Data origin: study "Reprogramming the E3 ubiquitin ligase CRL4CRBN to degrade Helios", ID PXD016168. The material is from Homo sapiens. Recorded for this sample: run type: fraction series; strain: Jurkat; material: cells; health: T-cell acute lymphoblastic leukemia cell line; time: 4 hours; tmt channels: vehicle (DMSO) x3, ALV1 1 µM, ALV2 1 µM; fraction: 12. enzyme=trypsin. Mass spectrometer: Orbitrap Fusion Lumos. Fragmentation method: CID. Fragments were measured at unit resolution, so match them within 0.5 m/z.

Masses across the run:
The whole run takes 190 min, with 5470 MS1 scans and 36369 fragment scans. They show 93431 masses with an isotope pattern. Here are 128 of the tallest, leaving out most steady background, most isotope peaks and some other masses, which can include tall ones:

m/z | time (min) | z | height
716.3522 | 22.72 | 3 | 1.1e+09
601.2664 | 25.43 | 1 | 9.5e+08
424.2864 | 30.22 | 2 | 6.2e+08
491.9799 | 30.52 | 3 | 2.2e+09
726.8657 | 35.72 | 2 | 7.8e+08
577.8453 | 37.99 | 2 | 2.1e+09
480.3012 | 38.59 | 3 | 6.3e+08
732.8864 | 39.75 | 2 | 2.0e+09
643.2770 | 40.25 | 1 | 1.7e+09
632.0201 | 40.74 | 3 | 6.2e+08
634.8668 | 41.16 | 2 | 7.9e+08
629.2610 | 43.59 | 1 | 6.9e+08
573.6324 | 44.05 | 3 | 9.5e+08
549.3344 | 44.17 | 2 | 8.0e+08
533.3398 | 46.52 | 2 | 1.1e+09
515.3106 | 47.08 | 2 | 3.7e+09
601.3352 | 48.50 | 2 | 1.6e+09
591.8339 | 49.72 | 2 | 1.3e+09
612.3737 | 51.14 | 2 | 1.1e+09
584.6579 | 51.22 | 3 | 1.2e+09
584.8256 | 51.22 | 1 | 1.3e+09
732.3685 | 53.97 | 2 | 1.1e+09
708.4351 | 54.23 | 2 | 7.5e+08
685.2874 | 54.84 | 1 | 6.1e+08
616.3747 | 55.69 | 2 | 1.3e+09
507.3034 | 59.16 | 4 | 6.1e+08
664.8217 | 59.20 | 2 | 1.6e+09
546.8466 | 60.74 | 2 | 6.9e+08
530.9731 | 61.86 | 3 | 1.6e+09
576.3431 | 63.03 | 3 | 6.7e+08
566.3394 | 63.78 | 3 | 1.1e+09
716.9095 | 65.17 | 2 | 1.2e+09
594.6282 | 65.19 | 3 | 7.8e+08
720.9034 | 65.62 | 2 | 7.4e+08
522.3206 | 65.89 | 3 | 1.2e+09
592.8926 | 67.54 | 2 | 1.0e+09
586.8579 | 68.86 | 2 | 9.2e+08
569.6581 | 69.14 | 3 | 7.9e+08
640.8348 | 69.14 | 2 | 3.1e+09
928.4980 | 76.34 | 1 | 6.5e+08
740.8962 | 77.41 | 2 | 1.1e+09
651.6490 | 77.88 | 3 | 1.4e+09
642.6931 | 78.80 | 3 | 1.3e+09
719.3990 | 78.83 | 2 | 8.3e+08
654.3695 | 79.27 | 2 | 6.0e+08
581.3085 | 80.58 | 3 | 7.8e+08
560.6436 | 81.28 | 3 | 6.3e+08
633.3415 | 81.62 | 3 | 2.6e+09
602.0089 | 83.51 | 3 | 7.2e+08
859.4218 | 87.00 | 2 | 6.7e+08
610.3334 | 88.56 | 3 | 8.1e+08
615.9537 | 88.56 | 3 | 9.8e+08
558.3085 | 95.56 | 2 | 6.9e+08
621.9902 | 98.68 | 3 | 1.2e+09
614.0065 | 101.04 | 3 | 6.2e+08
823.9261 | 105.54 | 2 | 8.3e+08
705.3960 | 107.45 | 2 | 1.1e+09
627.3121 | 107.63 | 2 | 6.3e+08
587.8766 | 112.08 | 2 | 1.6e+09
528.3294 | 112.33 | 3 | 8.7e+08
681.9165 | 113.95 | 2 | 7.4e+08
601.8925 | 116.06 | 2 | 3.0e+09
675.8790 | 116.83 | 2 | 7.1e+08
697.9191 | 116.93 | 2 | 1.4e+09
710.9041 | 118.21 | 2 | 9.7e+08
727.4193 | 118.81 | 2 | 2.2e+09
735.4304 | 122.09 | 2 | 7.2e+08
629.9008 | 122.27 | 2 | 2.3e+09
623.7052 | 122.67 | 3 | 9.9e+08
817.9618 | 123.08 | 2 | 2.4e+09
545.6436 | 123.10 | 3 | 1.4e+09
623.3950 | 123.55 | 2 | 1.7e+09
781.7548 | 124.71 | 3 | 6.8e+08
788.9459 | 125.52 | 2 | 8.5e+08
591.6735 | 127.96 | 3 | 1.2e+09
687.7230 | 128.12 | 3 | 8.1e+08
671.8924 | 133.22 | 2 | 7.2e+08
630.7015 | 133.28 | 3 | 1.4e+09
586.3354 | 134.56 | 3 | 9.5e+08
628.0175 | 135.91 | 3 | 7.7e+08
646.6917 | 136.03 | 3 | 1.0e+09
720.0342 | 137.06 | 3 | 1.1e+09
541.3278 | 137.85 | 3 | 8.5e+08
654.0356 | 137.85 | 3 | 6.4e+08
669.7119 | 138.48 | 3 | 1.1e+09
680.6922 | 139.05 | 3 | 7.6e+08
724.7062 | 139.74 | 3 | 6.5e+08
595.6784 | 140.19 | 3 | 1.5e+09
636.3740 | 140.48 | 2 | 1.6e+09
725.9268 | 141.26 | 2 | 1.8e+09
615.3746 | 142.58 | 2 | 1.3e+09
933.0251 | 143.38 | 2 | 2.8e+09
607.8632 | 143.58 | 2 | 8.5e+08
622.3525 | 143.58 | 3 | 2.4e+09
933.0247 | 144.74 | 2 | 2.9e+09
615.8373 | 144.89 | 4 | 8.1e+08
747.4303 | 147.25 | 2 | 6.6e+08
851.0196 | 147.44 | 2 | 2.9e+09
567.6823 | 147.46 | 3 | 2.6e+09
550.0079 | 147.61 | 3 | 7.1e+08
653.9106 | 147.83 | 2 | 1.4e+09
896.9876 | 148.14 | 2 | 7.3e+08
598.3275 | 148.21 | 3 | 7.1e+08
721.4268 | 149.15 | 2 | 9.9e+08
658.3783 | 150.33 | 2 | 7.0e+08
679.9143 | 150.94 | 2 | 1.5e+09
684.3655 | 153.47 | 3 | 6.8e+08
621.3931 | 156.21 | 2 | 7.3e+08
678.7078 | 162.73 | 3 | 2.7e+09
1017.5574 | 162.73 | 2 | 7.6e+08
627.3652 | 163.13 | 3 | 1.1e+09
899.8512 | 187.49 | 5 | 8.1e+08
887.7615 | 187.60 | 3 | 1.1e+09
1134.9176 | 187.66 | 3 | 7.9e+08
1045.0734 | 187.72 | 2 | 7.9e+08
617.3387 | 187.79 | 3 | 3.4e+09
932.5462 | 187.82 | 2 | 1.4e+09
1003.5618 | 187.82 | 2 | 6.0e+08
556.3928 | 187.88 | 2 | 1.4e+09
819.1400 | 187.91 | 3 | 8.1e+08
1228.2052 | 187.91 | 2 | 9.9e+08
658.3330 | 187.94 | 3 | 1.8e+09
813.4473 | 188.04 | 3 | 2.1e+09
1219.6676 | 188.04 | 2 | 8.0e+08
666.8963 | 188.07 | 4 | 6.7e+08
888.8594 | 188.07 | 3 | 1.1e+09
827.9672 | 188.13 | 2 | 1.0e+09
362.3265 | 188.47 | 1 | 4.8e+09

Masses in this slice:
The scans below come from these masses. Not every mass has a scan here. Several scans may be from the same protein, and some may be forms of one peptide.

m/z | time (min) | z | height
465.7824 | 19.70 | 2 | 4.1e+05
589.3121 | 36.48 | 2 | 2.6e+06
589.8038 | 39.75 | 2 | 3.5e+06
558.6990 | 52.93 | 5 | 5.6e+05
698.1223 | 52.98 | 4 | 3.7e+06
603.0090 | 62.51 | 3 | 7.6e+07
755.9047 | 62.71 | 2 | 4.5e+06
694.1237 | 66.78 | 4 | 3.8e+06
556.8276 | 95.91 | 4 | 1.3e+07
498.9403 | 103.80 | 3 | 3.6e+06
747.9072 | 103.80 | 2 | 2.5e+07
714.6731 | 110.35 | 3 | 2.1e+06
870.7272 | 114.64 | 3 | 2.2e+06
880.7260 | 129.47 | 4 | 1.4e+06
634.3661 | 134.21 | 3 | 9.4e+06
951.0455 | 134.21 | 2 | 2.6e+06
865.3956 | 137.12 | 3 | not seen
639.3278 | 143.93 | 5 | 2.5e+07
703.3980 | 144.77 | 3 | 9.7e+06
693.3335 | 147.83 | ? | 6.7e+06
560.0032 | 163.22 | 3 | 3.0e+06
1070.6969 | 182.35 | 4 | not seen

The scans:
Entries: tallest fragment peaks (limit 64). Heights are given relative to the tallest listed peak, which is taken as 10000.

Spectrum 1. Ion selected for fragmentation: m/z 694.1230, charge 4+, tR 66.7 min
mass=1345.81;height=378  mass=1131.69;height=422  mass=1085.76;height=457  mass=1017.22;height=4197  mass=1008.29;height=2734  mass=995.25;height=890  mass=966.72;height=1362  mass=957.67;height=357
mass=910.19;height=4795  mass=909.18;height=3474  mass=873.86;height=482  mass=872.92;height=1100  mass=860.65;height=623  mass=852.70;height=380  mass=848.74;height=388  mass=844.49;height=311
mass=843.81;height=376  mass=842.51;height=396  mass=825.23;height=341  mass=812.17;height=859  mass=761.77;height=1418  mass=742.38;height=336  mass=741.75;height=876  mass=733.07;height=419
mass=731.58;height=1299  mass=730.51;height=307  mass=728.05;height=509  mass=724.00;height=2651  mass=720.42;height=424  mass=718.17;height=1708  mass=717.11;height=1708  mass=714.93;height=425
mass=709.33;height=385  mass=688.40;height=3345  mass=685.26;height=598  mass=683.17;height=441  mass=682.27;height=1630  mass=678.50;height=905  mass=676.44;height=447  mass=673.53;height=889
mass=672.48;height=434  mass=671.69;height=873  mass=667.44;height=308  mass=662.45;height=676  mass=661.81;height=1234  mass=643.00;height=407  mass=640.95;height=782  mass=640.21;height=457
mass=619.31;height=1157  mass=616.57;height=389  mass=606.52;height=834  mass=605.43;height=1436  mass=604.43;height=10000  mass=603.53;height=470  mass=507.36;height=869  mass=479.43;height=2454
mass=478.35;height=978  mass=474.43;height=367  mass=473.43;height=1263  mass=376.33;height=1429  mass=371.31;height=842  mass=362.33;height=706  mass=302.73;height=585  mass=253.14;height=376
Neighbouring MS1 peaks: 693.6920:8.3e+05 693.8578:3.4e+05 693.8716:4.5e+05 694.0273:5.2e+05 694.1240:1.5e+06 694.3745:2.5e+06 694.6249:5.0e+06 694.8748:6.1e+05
Peaks accounted for:
mz,ion
376.33,y1
507.36,y2
604.43,y3
302.73,y3 2+
371.31,y4 2+
842.51,y5
478.35,y6 2+
671.69,y10 2+
714.93,y11 2+
812.17,y13 2+
860.65,y14 2+
909.18,y15 2+
688.40,b5
957.67,b7
479.43,b7 2+
1345.81,b11
673.53,b11 2+
717.11,b12 2+
852.70,b15 2+
910.19,b16 2+
966.72,b17 2+
1017.22,b18 2+
1085.76,b19 2+
1008.29,b18-H2O 2+
605.43,y3 isotope
Putative IDs:
  [TMT6plex]-ATGNDLRPPPPSPSSDLTHPMK[TMT6plex]: secure, 99%
Protein: Ubiquitin carboxyl-terminal hydrolase 36 (USP36, Q9P275)

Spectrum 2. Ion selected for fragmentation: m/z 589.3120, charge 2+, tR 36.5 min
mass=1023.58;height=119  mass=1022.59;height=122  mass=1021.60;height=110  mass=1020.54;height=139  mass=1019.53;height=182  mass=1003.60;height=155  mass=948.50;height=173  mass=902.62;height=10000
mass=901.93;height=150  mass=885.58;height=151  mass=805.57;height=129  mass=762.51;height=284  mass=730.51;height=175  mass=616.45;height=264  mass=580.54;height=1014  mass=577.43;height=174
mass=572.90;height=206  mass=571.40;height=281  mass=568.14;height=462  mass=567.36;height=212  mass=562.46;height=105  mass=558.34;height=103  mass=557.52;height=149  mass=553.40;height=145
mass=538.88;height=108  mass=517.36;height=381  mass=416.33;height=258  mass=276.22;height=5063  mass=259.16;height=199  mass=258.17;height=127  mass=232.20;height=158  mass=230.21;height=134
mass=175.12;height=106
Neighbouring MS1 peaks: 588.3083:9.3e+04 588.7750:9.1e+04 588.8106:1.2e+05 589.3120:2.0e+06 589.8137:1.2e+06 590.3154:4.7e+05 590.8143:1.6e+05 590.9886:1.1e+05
Peaks accounted for:
mz,ion
276.22,y2
762.51,y7
416.33,b1
517.36,b2
616.45,b3
730.51,b4
902.62,b6
1003.60,b7
580.54,p-H2O 2+
Putative IDs:
  [TMT6plex]-WTVNGDTR: secure, 99%
Protein: Histone-lysine N-methyltransferase NSD2 (NSD2, O96028)

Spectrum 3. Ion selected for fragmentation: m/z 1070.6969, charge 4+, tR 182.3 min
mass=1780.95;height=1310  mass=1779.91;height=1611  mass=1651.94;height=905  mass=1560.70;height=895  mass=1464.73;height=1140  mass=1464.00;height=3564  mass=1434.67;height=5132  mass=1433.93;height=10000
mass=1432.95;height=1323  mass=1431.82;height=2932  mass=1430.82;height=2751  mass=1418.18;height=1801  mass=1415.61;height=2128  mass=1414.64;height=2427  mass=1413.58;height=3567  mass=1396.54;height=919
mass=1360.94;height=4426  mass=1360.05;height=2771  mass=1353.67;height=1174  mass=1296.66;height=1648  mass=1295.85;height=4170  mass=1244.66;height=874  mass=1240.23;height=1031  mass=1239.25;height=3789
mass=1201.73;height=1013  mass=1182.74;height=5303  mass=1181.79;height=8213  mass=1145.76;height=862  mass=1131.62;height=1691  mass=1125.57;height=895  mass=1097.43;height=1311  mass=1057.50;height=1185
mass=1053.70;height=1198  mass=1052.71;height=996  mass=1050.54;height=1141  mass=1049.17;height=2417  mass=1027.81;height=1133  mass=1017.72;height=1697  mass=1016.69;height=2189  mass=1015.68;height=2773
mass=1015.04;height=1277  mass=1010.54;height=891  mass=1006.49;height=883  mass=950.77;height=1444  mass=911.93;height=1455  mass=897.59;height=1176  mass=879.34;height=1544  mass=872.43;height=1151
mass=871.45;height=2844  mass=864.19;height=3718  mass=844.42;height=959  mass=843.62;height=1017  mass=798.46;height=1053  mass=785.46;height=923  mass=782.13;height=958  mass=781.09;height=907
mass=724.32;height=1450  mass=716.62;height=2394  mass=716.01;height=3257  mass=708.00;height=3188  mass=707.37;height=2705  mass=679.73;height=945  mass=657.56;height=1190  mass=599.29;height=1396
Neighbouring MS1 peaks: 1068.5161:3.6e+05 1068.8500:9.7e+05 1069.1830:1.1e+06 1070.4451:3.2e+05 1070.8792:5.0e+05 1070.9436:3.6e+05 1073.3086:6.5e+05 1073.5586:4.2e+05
Peaks accounted for:
mz,ion
724.32,y5
871.45,y6
1057.50,y7
1413.58,y11
1560.70,y12
1015.68,y16 2+
1201.73,y19 2+
657.56,b5
1353.67,b10
1181.79,b19 2+
1360.05,b22 2+
1396.54,y11-NH3
707.37,y11 2+ or y5-NH3
872.43,y6 isotope
Putative IDs:
  [TMT6plex]-GGSLLC[Carbamidomethyl]C[Carbamidomethyl]ESC[Carbamidomethyl]PAAFHPDC[Carbamidomethyl]LNIEM[Oxidation]PDGSWFC[Carbamidomethyl]NDC[Carbamidomethyl]R picked at isotope +2: favoured, 80%
  [TMT6plex]-GGSLLC[Carbamidomethyl]C[Carbamidomethyl]ESC[Carbamidomethyl]PAAFHPDC[Carbamidomethyl]LN[Deamidated]IEM[Oxidation]PDGSWFC[Carbamidomethyl]NDC[Carbamidomethyl]R picked at isotope +1: outside chance, 10%
The 1 Da shift has two readings: isotope or deamidation.
Protein: Histone-lysine N-methyltransferase NSD2 (NSD2, O96028)

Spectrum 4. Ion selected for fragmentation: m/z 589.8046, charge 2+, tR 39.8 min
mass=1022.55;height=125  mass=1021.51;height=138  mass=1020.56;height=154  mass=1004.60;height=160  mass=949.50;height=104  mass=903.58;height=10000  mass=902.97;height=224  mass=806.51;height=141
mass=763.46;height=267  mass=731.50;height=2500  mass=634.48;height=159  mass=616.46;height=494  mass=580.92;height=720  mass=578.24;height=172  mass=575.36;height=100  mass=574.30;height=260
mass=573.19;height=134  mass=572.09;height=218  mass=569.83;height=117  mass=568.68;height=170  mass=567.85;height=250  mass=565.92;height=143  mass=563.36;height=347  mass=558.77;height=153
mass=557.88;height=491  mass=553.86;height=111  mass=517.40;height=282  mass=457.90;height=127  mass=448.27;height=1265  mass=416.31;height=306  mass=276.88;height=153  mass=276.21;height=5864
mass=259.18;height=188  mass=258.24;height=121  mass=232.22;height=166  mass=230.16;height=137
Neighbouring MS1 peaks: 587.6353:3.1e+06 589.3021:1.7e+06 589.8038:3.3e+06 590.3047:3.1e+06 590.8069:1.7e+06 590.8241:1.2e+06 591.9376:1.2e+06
Relative to scan 2, the neutral mass is about 0.99 Da heavier. Recurring here: scan 2's b1, b2, b3 and y2.
Peaks accounted for:
mz,ion
276.21,y2
448.27,y4
563.36,y5
763.46,y7
416.31,b1
517.40,b2
616.46,b3
731.50,b4
903.58,b6
1004.60,b7
580.92,p-H2O 2+
Putative IDs:
  [TMT6plex]-WTVN[Deamidated]GDTR: secure, 99%
Protein: Histone-lysine N-methyltransferase NSD2 (NSD2, O96028)

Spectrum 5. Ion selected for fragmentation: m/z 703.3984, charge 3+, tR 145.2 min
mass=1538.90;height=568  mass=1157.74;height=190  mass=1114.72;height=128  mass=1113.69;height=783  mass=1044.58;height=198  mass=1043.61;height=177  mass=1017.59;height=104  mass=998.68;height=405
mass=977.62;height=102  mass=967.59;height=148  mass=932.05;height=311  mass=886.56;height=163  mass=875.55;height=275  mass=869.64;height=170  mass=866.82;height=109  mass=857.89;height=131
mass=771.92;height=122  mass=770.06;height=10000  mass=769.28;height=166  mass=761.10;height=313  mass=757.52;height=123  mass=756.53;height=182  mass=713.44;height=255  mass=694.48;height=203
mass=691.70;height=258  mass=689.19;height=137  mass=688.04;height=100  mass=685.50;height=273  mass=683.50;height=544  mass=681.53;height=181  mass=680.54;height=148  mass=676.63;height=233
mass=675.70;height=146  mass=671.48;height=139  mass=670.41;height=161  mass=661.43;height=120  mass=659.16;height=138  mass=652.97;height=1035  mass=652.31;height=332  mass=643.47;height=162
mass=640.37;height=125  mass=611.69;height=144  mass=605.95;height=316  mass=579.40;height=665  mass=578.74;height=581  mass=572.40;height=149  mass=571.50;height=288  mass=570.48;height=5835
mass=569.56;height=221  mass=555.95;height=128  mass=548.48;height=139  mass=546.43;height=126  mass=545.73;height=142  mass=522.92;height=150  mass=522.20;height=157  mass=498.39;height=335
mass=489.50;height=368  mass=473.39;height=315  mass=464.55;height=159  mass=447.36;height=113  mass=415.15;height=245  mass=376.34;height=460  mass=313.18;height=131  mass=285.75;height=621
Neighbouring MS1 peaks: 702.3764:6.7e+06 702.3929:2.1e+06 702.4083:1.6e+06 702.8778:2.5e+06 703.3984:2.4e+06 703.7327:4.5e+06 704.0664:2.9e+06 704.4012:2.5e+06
Peaks accounted for:
mz,ion
376.34,y1
473.39,y2
570.48,y3
285.75,y3 2+
683.50,y4
498.39,y7 2+
998.68,b7
1113.69,b8
605.95,b9 2+
713.44,b11 2+
1538.90,b12
770.06,b12 2+
489.50,y7-H2O 2+
761.10,b12-H2O 2+
571.50,y3 isotope
1114.72,b8 isotope
Putative IDs:
  [TMT6plex]-NAPPFLEDPSQLPPK[TMT6plex]: secure, 99%
Protein: Mitochondrial import inner membrane translocase subunit Tim17-B (TIMM17B, O60830)

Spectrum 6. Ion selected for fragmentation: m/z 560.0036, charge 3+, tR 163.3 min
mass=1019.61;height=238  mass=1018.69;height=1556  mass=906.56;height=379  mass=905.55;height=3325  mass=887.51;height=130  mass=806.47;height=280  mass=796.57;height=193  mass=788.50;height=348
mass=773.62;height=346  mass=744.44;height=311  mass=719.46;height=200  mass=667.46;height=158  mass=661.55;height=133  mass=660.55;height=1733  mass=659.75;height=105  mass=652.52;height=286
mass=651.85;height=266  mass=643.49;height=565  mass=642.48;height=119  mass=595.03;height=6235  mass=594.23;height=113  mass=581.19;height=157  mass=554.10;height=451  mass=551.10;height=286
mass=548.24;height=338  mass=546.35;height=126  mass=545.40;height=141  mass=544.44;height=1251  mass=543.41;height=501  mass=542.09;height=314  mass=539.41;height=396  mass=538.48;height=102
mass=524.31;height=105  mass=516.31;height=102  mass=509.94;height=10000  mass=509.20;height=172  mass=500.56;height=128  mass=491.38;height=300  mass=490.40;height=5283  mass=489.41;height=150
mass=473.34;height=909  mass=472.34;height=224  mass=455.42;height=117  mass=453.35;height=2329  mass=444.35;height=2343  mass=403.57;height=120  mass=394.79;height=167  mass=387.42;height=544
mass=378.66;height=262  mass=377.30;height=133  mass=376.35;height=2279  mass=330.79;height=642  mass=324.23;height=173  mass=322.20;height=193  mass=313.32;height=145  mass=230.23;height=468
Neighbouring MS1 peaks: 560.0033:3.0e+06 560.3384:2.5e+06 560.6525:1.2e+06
Peaks accounted for:
mz,ion
376.35,y1
490.40,y2
660.55,y4
330.79,y4 2+
773.62,y5
387.42,y5 2+
806.47,b5
905.55,b6
453.35,b6 2+
1018.69,b7
509.94,b7 2+
595.03,b9 2+
473.34,y2-NH3
543.41,y3-H2O
788.50,b5-H2O
444.35,b6-H2O 2+
544.44,a3 or y3-NH3
377.30,y1 isotope
491.38,y2 isotope
661.55,y4 isotope
906.56,b6 isotope
1019.61,b7 isotope
Putative IDs:
  [TMT6plex]-NLDFSVIVANK[TMT6plex]: secure, 99%
Protein: Desmoglein-2 (DSG2, Q14126)

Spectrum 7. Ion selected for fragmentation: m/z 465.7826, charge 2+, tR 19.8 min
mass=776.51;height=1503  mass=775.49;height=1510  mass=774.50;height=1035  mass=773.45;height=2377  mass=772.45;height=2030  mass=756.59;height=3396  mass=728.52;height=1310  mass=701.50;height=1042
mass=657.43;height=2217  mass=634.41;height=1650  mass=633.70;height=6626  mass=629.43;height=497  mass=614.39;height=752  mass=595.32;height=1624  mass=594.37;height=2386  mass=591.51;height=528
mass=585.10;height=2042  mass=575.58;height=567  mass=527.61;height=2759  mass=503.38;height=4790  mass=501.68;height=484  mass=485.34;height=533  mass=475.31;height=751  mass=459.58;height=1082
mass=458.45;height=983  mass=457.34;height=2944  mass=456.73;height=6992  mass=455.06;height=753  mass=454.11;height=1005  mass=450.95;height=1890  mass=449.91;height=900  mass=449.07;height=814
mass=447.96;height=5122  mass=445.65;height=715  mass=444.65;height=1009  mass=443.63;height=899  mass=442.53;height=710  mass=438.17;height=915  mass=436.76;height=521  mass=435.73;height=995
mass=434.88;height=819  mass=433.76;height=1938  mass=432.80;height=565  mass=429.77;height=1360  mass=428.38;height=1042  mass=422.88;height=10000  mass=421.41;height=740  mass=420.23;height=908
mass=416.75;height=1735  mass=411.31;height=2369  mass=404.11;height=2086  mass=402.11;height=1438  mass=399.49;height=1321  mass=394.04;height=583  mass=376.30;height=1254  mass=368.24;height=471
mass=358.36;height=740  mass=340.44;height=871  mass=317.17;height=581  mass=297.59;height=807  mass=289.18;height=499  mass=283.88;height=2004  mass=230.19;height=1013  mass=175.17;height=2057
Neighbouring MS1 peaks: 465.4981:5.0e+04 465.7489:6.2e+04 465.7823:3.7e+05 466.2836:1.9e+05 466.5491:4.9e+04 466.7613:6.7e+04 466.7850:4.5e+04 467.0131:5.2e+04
Peaks accounted for:
mz,ion
175.17,y1
428.38,y4
614.39,y6
317.17,b1
404.11,b2
503.38,b3
657.43,b5
756.59,b6
411.31,y4-NH3
485.34,b3-H2O
289.18,a1
376.30,a2
475.31,a3
629.43,a5
456.73,p-H2O 2+
Putative IDs:
  [TMT6plex]-SSVPGVR: uncertain, 55%

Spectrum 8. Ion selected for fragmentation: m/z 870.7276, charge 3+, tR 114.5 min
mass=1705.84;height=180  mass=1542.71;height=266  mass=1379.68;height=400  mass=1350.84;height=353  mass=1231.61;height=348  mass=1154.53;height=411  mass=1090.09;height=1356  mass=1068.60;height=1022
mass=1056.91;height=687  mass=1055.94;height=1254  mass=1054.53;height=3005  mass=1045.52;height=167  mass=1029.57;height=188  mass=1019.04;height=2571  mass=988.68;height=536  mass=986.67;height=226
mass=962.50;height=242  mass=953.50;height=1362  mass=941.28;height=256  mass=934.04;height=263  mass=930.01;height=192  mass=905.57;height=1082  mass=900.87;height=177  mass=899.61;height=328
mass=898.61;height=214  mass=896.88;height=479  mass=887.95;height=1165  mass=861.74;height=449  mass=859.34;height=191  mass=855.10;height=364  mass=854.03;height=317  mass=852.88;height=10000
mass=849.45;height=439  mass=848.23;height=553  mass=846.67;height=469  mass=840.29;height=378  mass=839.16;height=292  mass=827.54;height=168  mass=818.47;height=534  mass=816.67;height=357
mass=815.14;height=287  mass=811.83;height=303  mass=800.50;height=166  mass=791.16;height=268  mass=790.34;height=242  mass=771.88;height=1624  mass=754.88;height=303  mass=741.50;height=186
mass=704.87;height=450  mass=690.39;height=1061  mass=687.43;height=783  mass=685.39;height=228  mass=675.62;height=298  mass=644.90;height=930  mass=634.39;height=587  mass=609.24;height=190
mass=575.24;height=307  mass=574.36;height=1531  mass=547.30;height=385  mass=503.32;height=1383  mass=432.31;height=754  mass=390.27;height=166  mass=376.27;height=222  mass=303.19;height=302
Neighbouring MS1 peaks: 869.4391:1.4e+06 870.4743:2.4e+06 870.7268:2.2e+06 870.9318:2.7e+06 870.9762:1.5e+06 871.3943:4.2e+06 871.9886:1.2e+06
Peaks accounted for:
mz,ion
303.19,y2
432.31,y3
503.32,y4
574.36,y5
687.43,y6
818.47,y7
905.57,y8
1068.60,y9
1231.61,y10
811.83,y13 2+
547.30,b3
634.39,b4
988.68,b7
1379.68,b10
690.39,b10 2+
1542.71,b11
771.88,b11 2+
1705.84,b12
852.88,b12 2+
896.88,b13 2+
962.50,b14 2+
1019.04,b15 2+
1054.53,b16 2+
1090.09,b17 2+
1154.53,b18 2+
887.95,b13-H2O 2+
953.50,b14-H2O 2+
575.24,y5 isotope
Putative IDs:
  [TMT6plex]-AM[Oxidation]VSPEQC[Carbamidomethyl]C[Carbamidomethyl]AYYSMIAAEQR: secure, 99%
Protein: Transcription initiation factor TFIID subunit 1 (TAF1, P21675)

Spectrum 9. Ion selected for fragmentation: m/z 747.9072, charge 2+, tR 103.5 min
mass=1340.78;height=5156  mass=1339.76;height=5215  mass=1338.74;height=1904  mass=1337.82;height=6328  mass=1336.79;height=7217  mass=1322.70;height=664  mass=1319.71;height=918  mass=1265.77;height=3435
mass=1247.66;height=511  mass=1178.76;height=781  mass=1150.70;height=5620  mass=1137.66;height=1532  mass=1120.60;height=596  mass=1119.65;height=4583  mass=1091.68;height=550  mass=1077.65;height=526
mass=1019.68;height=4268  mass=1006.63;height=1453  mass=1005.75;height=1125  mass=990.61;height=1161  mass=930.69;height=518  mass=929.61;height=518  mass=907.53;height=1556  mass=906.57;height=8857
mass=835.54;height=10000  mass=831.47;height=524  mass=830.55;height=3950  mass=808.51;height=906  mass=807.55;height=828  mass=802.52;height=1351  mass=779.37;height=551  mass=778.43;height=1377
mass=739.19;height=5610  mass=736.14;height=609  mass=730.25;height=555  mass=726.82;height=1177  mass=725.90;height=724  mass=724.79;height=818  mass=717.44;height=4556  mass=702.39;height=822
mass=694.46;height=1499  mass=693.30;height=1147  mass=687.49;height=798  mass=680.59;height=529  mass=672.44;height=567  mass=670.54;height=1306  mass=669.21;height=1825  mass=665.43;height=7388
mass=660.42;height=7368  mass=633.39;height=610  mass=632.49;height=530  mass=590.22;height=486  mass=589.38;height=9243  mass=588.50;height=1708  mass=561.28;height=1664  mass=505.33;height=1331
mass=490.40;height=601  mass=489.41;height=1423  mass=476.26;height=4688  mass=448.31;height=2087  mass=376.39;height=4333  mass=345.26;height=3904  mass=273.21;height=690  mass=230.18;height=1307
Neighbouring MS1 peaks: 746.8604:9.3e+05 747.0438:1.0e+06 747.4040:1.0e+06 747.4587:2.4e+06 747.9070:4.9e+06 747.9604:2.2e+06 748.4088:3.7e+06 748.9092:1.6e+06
Peaks accounted for:
mz,ion
376.39,y1
505.33,y2
665.43,y3
778.43,y4
835.54,y5
906.57,y6
1019.68,y7
1150.70,y8
345.26,b1
476.26,b2
589.38,b3
660.42,b4
717.44,b5
830.55,b6
990.61,b7
1119.65,b8
448.31,a2
561.28,a3
632.49,a4
802.52,a6
1091.68,a8
739.19,p-H2O 2+
590.22,b3 isotope
779.37,y4 isotope
831.47,b6 isotope
907.53,y6 isotope
1120.60,b8 isotope
Putative IDs:
  [TMT6plex]-DMLAGIC[Carbamidomethyl]EK[TMT6plex]: secure, 99%
Protein: Regulator of G-protein signaling 14 (RGS14, O43566)

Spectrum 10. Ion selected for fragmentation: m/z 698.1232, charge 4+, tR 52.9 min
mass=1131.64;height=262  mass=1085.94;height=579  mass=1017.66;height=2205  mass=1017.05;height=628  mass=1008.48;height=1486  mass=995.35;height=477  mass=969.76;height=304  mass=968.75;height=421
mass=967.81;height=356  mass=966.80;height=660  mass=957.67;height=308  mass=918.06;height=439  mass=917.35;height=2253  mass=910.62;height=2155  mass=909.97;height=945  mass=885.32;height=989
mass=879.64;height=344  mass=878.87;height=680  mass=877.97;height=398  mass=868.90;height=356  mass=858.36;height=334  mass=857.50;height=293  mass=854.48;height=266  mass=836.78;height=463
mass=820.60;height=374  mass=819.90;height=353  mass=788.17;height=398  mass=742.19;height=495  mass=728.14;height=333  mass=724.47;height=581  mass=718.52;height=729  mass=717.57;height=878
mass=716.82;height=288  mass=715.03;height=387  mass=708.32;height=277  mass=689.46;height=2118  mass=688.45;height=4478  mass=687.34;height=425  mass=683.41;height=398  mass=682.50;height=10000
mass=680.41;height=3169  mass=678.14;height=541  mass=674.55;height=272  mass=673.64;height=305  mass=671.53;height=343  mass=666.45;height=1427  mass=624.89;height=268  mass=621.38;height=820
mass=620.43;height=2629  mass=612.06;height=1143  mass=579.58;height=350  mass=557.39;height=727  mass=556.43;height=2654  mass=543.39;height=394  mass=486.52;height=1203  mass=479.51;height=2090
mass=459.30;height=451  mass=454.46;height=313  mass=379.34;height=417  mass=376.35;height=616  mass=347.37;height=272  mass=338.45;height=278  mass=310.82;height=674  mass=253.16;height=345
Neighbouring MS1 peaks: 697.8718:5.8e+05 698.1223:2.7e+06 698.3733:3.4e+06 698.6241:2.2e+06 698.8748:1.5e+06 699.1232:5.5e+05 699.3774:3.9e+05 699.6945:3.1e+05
Compared with scan 1, the neutral mass is about 16.00 Da heavier. The peaks in common include scan 1's b5, b7 2+, b11 2+, b16 2+, b17 2+, b18 2+ and y1. Shifted by that mass, divided by the ion's charge: that scan's y3 to 620.43, y6 2+ to 486.52, y15 2+ to 917.35.
Peaks accounted for:
mz,ion
376.35,y1
620.43,y3
486.52,y6 2+
917.35,y15 2+
612.06,y15 3+
459.30,b3
688.45,b5
479.51,b7 2+
673.64,b11 2+
909.97,b16 2+
966.80,b17 2+
1017.05,b18 2+
556.43,b4-NH3
1008.48,b18-H2O 2+ or b18-NH3 2+
557.39,b4-NH3 isotope
621.38,y3 isotope
689.46,b5 isotope
Putative IDs:
  [TMT6plex]-ATGNDLRPPPPSPSSDLTHPM[Oxidation]K[TMT6plex]: secure, 99%
Protein: Ubiquitin carboxyl-terminal hydrolase 36 (USP36, Q9P275)

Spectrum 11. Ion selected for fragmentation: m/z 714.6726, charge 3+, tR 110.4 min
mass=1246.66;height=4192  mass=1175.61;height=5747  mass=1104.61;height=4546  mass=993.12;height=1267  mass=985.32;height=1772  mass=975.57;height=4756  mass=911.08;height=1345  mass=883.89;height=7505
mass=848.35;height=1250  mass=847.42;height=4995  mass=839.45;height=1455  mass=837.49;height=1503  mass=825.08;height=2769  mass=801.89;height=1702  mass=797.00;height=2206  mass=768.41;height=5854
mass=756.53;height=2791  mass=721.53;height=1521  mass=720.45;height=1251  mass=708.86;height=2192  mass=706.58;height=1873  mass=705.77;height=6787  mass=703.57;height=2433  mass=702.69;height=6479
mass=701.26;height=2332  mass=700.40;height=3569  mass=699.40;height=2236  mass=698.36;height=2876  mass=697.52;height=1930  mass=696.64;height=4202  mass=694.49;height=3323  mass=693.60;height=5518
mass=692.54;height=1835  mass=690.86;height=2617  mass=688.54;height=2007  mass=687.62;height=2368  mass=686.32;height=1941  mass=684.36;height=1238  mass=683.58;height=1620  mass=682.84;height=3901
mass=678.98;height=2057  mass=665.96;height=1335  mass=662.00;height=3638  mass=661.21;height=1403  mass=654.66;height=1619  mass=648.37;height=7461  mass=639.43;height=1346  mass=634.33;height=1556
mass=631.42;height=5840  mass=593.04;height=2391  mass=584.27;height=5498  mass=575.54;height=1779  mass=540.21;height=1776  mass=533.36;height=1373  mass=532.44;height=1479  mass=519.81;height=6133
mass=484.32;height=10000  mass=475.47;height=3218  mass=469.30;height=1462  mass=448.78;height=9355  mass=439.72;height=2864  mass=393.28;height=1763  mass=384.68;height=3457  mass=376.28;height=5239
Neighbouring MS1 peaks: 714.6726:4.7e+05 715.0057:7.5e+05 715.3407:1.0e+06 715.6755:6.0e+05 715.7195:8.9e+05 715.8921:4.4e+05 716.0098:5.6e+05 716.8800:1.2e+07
Peaks accounted for:
mz,ion
469.30,y3
700.40,y5
847.42,y6
975.57,y7
1104.61,y8
1175.61,y9
1246.66,y10
756.53,y12 2+
631.42,b4
768.41,b5
384.68,b5 2+
448.78,b6 2+
484.32,b7 2+
519.81,b8 2+
584.27,b9 2+
648.37,b10 2+
801.89,b12 2+
837.49,b13 2+
911.08,b14 2+
575.54,b9-H2O 2+
639.43,b10-H2O 2+
708.86,p-H2O 3+
848.35,y6 isotope
Putative IDs:
  [TMT6plex]-QSADHQAAEQFC[Carbamidomethyl]AFFR: secure, 99%
Protein: Jerky protein homolog (JRK, O75564)

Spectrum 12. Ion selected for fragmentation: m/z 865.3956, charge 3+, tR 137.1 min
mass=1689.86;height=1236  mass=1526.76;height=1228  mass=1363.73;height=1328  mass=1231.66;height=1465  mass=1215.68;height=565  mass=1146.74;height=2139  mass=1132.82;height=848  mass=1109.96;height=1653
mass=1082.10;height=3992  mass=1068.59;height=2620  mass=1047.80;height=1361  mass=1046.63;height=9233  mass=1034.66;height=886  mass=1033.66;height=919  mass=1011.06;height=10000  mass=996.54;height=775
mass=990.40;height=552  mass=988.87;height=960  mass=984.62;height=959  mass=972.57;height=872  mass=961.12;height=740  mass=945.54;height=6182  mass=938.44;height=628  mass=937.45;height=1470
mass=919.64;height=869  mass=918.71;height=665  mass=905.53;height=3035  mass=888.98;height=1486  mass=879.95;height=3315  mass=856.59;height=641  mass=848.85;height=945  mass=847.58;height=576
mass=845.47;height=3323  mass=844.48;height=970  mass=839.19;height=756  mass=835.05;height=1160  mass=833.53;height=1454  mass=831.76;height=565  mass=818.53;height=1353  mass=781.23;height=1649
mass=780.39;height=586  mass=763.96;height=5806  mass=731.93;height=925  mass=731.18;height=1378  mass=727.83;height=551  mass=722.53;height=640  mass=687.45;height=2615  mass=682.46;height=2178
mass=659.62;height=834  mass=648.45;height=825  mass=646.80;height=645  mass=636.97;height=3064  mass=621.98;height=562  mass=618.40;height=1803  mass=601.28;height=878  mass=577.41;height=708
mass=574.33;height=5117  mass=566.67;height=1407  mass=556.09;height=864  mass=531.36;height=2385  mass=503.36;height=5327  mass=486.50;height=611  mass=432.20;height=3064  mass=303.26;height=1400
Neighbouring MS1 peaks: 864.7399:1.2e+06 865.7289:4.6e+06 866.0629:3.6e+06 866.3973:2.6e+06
Against scan 8, this peptide measures about 16.00 Da lighter. Recurring here: that scan's y3, y4, y5, y6, y7, y8, y9 and y10. Shifted by that mass, divided by the ion's charge: scan 8's b3 to 531.36, b4 to 618.40, b7 to 972.57, b10 to 1363.73, b10 2+ to 682.46.
Peaks accounted for:
mz,ion
303.26,y2
432.20,y3
503.36,y4
574.33,y5
687.45,y6
818.53,y7
905.53,y8
1068.59,y9
1231.66,y10
731.93,y12 2+
988.87,y16 2+
531.36,b3
618.40,b4
844.48,b6
972.57,b7
646.80,b9 2+
1363.73,b10
682.46,b10 2+
1526.76,b11
763.96,b11 2+
1689.86,b12
845.47,b12 2+
888.98,b13 2+
1011.06,b15 2+
1046.63,b16 2+
1146.74,b18 2+
879.95,b13-H2O 2+
945.54,b14-H2O 2+
1082.10,y18 2+ or b17 2+
Putative IDs:
  [TMT6plex]-AMVSPEQC[Carbamidomethyl]C[Carbamidomethyl]AYYSMIAAEQR: secure, 99%
Protein: Transcription initiation factor TFIID subunit 1 (TAF1, P21675)

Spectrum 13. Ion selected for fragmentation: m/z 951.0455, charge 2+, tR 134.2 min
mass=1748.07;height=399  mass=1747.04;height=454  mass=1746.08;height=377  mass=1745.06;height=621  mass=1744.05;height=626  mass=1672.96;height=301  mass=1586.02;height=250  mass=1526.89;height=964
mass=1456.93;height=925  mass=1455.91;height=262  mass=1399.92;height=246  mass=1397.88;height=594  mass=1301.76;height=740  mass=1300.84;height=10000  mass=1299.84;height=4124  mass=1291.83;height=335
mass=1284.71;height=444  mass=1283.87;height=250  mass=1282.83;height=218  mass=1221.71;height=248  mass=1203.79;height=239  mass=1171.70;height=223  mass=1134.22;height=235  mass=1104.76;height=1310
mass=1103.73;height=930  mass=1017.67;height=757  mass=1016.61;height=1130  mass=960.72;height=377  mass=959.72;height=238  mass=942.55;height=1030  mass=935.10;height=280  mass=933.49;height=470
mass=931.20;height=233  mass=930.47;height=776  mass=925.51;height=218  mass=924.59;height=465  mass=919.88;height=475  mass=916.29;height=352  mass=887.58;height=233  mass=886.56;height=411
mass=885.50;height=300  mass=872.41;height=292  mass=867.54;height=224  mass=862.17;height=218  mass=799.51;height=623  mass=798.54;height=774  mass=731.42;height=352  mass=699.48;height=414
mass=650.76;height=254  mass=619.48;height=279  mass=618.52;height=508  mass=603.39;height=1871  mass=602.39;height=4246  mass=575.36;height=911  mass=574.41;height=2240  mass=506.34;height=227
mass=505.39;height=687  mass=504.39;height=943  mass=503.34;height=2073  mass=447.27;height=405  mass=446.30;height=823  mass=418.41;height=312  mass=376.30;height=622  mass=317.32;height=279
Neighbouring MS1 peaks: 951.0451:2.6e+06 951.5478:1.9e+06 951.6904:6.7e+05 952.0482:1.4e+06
Peaks accounted for:
mz,ion
376.30,y1
505.39,y2
618.52,y3
731.42,y4
959.72,y6
1016.61,y7
1103.73,y8
1299.84,y10
1455.91,y12
317.32,b1
446.30,b2
503.34,b3
602.39,b4
699.48,b5
798.54,b6
885.50,b7
1283.87,b11
1282.83,y10-NH3
867.54,b7-H2O
924.59,b8-H2O
418.41,a2
574.41,a4
504.39,b3 isotope
506.34,y2 isotope
603.39,b4 isotope
925.51,b8-H2O isotope
1017.67,y7 isotope
Putative IDs:
  [TMT6plex]-SEGVPVSGPMLIEK[TMT6plex]: secure, 99%
Protein: Jerky protein homolog (JRK, O75564)

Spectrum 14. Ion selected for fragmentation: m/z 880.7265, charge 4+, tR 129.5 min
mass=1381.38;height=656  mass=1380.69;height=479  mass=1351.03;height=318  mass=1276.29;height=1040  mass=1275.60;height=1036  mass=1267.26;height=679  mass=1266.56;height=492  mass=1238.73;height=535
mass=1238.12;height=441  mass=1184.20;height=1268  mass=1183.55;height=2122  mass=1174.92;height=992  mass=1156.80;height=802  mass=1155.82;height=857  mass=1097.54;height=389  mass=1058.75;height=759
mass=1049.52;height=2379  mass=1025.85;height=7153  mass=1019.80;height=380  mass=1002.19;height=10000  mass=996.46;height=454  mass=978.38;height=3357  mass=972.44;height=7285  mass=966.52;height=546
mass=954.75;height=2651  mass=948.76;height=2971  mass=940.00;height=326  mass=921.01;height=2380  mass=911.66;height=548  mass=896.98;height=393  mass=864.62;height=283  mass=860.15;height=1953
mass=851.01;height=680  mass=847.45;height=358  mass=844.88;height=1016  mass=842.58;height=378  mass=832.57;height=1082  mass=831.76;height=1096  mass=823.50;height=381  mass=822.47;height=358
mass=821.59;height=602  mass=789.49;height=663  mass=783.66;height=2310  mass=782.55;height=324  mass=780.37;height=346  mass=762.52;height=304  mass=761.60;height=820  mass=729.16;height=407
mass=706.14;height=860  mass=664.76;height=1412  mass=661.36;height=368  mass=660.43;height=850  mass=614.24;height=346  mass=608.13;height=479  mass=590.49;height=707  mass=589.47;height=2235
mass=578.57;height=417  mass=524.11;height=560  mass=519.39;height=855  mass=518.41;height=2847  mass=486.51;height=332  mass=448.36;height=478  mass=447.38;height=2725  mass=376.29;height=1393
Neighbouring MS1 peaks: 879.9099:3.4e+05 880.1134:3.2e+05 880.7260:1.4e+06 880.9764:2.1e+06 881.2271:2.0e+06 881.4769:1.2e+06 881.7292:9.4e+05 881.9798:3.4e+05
Peaks accounted for:
mz,ion
376.29,y1
447.38,y2
518.41,y3
589.47,y4
660.43,y5
761.60,y6
486.51,y8 2+
1058.75,y9
1155.82,y10
578.57,y10 2+
821.59,b5
664.76,b10 2+
706.14,b16 3+
1183.55,b18 2+
1275.60,b20 2+
448.36,y2 isotope
519.39,y3 isotope
590.49,y4 isotope
661.36,y5 isotope
762.52,y6 isotope
822.47,b5 isotope
Putative IDs:
  [TMT6plex]-QHQPTPQPALPYNHIYSYPSPITAAAAK[TMT6plex]: secure, 99%
Protein: Paired box protein Pax-9 (PAX9, P55771)

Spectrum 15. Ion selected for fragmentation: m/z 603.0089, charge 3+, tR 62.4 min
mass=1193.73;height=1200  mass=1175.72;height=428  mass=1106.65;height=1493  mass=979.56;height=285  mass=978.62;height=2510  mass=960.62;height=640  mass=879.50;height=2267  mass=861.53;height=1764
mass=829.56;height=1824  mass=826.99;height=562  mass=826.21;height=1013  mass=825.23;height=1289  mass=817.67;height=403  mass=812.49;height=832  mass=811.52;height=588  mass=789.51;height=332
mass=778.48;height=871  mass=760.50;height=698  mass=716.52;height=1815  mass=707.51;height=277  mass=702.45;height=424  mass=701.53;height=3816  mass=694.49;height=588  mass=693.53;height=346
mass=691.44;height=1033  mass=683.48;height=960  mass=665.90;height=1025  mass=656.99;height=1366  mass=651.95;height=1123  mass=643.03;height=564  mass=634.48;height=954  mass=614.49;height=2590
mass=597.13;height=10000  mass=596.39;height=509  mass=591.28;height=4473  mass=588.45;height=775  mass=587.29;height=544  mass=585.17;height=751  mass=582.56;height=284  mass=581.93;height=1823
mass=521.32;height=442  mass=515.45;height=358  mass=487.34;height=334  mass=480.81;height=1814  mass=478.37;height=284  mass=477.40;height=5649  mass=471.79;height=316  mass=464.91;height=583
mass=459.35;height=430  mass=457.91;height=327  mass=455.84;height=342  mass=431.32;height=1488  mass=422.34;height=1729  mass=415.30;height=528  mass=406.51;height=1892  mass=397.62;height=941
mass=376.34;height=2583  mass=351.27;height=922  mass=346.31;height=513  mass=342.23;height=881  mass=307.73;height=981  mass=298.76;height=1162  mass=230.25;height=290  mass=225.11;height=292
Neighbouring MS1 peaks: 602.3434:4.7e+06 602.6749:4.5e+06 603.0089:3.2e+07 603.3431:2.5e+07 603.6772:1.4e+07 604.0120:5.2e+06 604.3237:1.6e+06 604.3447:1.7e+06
Peaks accounted for:
mz,ion
376.34,y1
477.40,y2
614.49,y3
307.73,y3 2+
701.53,y4
351.27,y4 2+
829.56,y5
415.30,y5 2+
464.91,y6 2+
515.45,y7 2+
521.32,b3
634.48,b4
691.44,b5
778.48,b6
879.50,b7
978.62,b8
1106.65,b9
1193.73,b10
665.90,b11 2+
716.52,b12 2+
459.35,y2-H2O
596.39,y3-H2O
683.48,y4-H2O
811.52,y5-H2O
812.49,y5-NH3
455.84,y6-H2O 2+
760.50,b6-H2O
861.53,b7-H2O
431.32,b7-H2O 2+
960.62,b8-H2O
480.81,b8-H2O 2+
1175.72,b10-H2O
588.45,b10-H2O 2+
656.99,b11-H2O 2+
707.51,b12-H2O 2+
597.13,p-H2O 3+
478.37,y2 isotope
702.45,y4 isotope
979.56,b8 isotope
Putative IDs:
  [TMT6plex]-GFSLGSTVQSHTK[TMT6plex]: secure, 99%
Protein: Guanylate-binding protein 1 (GBP1, P32455)

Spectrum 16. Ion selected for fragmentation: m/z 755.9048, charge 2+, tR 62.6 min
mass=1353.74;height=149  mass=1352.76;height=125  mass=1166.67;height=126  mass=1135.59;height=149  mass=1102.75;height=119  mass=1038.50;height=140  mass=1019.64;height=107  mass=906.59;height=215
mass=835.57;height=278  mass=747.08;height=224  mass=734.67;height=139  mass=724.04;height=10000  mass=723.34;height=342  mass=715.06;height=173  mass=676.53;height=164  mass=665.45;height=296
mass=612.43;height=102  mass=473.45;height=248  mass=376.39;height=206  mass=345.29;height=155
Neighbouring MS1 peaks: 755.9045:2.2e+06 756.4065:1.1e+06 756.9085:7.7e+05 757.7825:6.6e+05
Against scan 9, this peptide measures about 16.00 Da heavier. Recurring here: that scan's b1, y1, y3, y5 and y6. Shifted by that mass: scan 9's b4 to 676.53, b8 to 1135.59.
Peaks accounted for:
mz,ion
376.39,y1
665.45,y3
835.57,y5
906.59,y6
345.29,b1
676.53,b4
1135.59,b8
747.08,p-H2O 2+
Putative IDs:
  [TMT6plex]-DM[Oxidation]LAGIC[Carbamidomethyl]EK[TMT6plex]: probable, 90%
Protein: Regulator of G-protein signaling 14 (RGS14, O43566)

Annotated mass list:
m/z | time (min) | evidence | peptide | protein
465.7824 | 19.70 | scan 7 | [TMT6plex]-SSVPGVR (uncertain) | -
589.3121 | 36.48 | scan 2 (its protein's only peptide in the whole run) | [TMT6plex]-WTVNGDTR | NSD2 (rests on one peptide)
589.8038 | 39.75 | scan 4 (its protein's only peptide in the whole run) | [TMT6plex]-WTVN[Deamidated]GDTR | NSD2 (rests on one peptide)
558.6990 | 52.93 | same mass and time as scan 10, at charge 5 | [TMT6plex]-ATGNDLRPPPPSPSSDLTHPM[Oxidation]K[TMT6plex] | USP36
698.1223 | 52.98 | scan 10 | [TMT6plex]-ATGNDLRPPPPSPSSDLTHPM[Oxidation]K[TMT6plex] | USP36
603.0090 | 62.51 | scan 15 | [TMT6plex]-GFSLGSTVQSHTK[TMT6plex] | GBP1
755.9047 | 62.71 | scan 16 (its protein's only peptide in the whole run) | [TMT6plex]-DM[Oxidation]LAGIC[Carbamidomethyl]EK[TMT6plex] | RGS14 (rests on one peptide)
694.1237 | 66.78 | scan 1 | [TMT6plex]-ATGNDLRPPPPSPSSDLTHPMK[TMT6plex] | USP36
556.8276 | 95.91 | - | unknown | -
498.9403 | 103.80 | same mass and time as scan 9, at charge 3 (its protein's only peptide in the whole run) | [TMT6plex]-DMLAGIC[Carbamidomethyl]EK[TMT6plex] | RGS14 (rests on one peptide)
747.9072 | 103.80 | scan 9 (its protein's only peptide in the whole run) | [TMT6plex]-DMLAGIC[Carbamidomethyl]EK[TMT6plex] | RGS14 (rests on one peptide)
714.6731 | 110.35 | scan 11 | [TMT6plex]-QSADHQAAEQFC[Carbamidomethyl]AFFR | JRK
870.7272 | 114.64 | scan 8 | [TMT6plex]-AM[Oxidation]VSPEQC[Carbamidomethyl]C[Carbamidomethyl]AYYSMIAAEQR | TAF1
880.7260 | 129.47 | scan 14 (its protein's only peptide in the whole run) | [TMT6plex]-QHQPTPQPALPYNHIYSYPSPITAAAAK[TMT6plex] | PAX9 (rests on one peptide)
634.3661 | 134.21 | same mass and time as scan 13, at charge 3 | [TMT6plex]-SEGVPVSGPMLIEK[TMT6plex] | JRK
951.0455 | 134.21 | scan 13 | [TMT6plex]-SEGVPVSGPMLIEK[TMT6plex] | JRK
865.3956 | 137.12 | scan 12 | [TMT6plex]-AMVSPEQC[Carbamidomethyl]C[Carbamidomethyl]AYYSMIAAEQR | TAF1
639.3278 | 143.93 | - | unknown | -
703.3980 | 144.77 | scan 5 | [TMT6plex]-NAPPFLEDPSQLPPK[TMT6plex] | TIMM17B
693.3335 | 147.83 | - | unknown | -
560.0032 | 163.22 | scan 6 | [TMT6plex]-NLDFSVIVANK[TMT6plex] | DSG2
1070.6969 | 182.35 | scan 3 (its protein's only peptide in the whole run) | [TMT6plex]-GGSLLC[Carbamidomethyl]C[Carbamidomethyl]ESC[Carbamidomethyl]PAAFHPDC[Carbamidomethyl]LNIEM[Oxidation]PDGSWFC[Carbamidomethyl]NDC[Carbamidomethyl]R picked at isotope +2 (uncertain) | NSD2 (rests on one peptide)

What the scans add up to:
- Scans 2, 3 and 4: 2 peptides of Histone-lysine N-methyltransferase NSD2 (NSD2, O96028). These scans cover residues 840-873 and 1153-1160 of its 1365 residues.
- Scans 11 and 13: 2 peptides of Jerky protein homolog (JRK, O75564). These scans cover residues 102-115 and 155-170 of its 556 residues.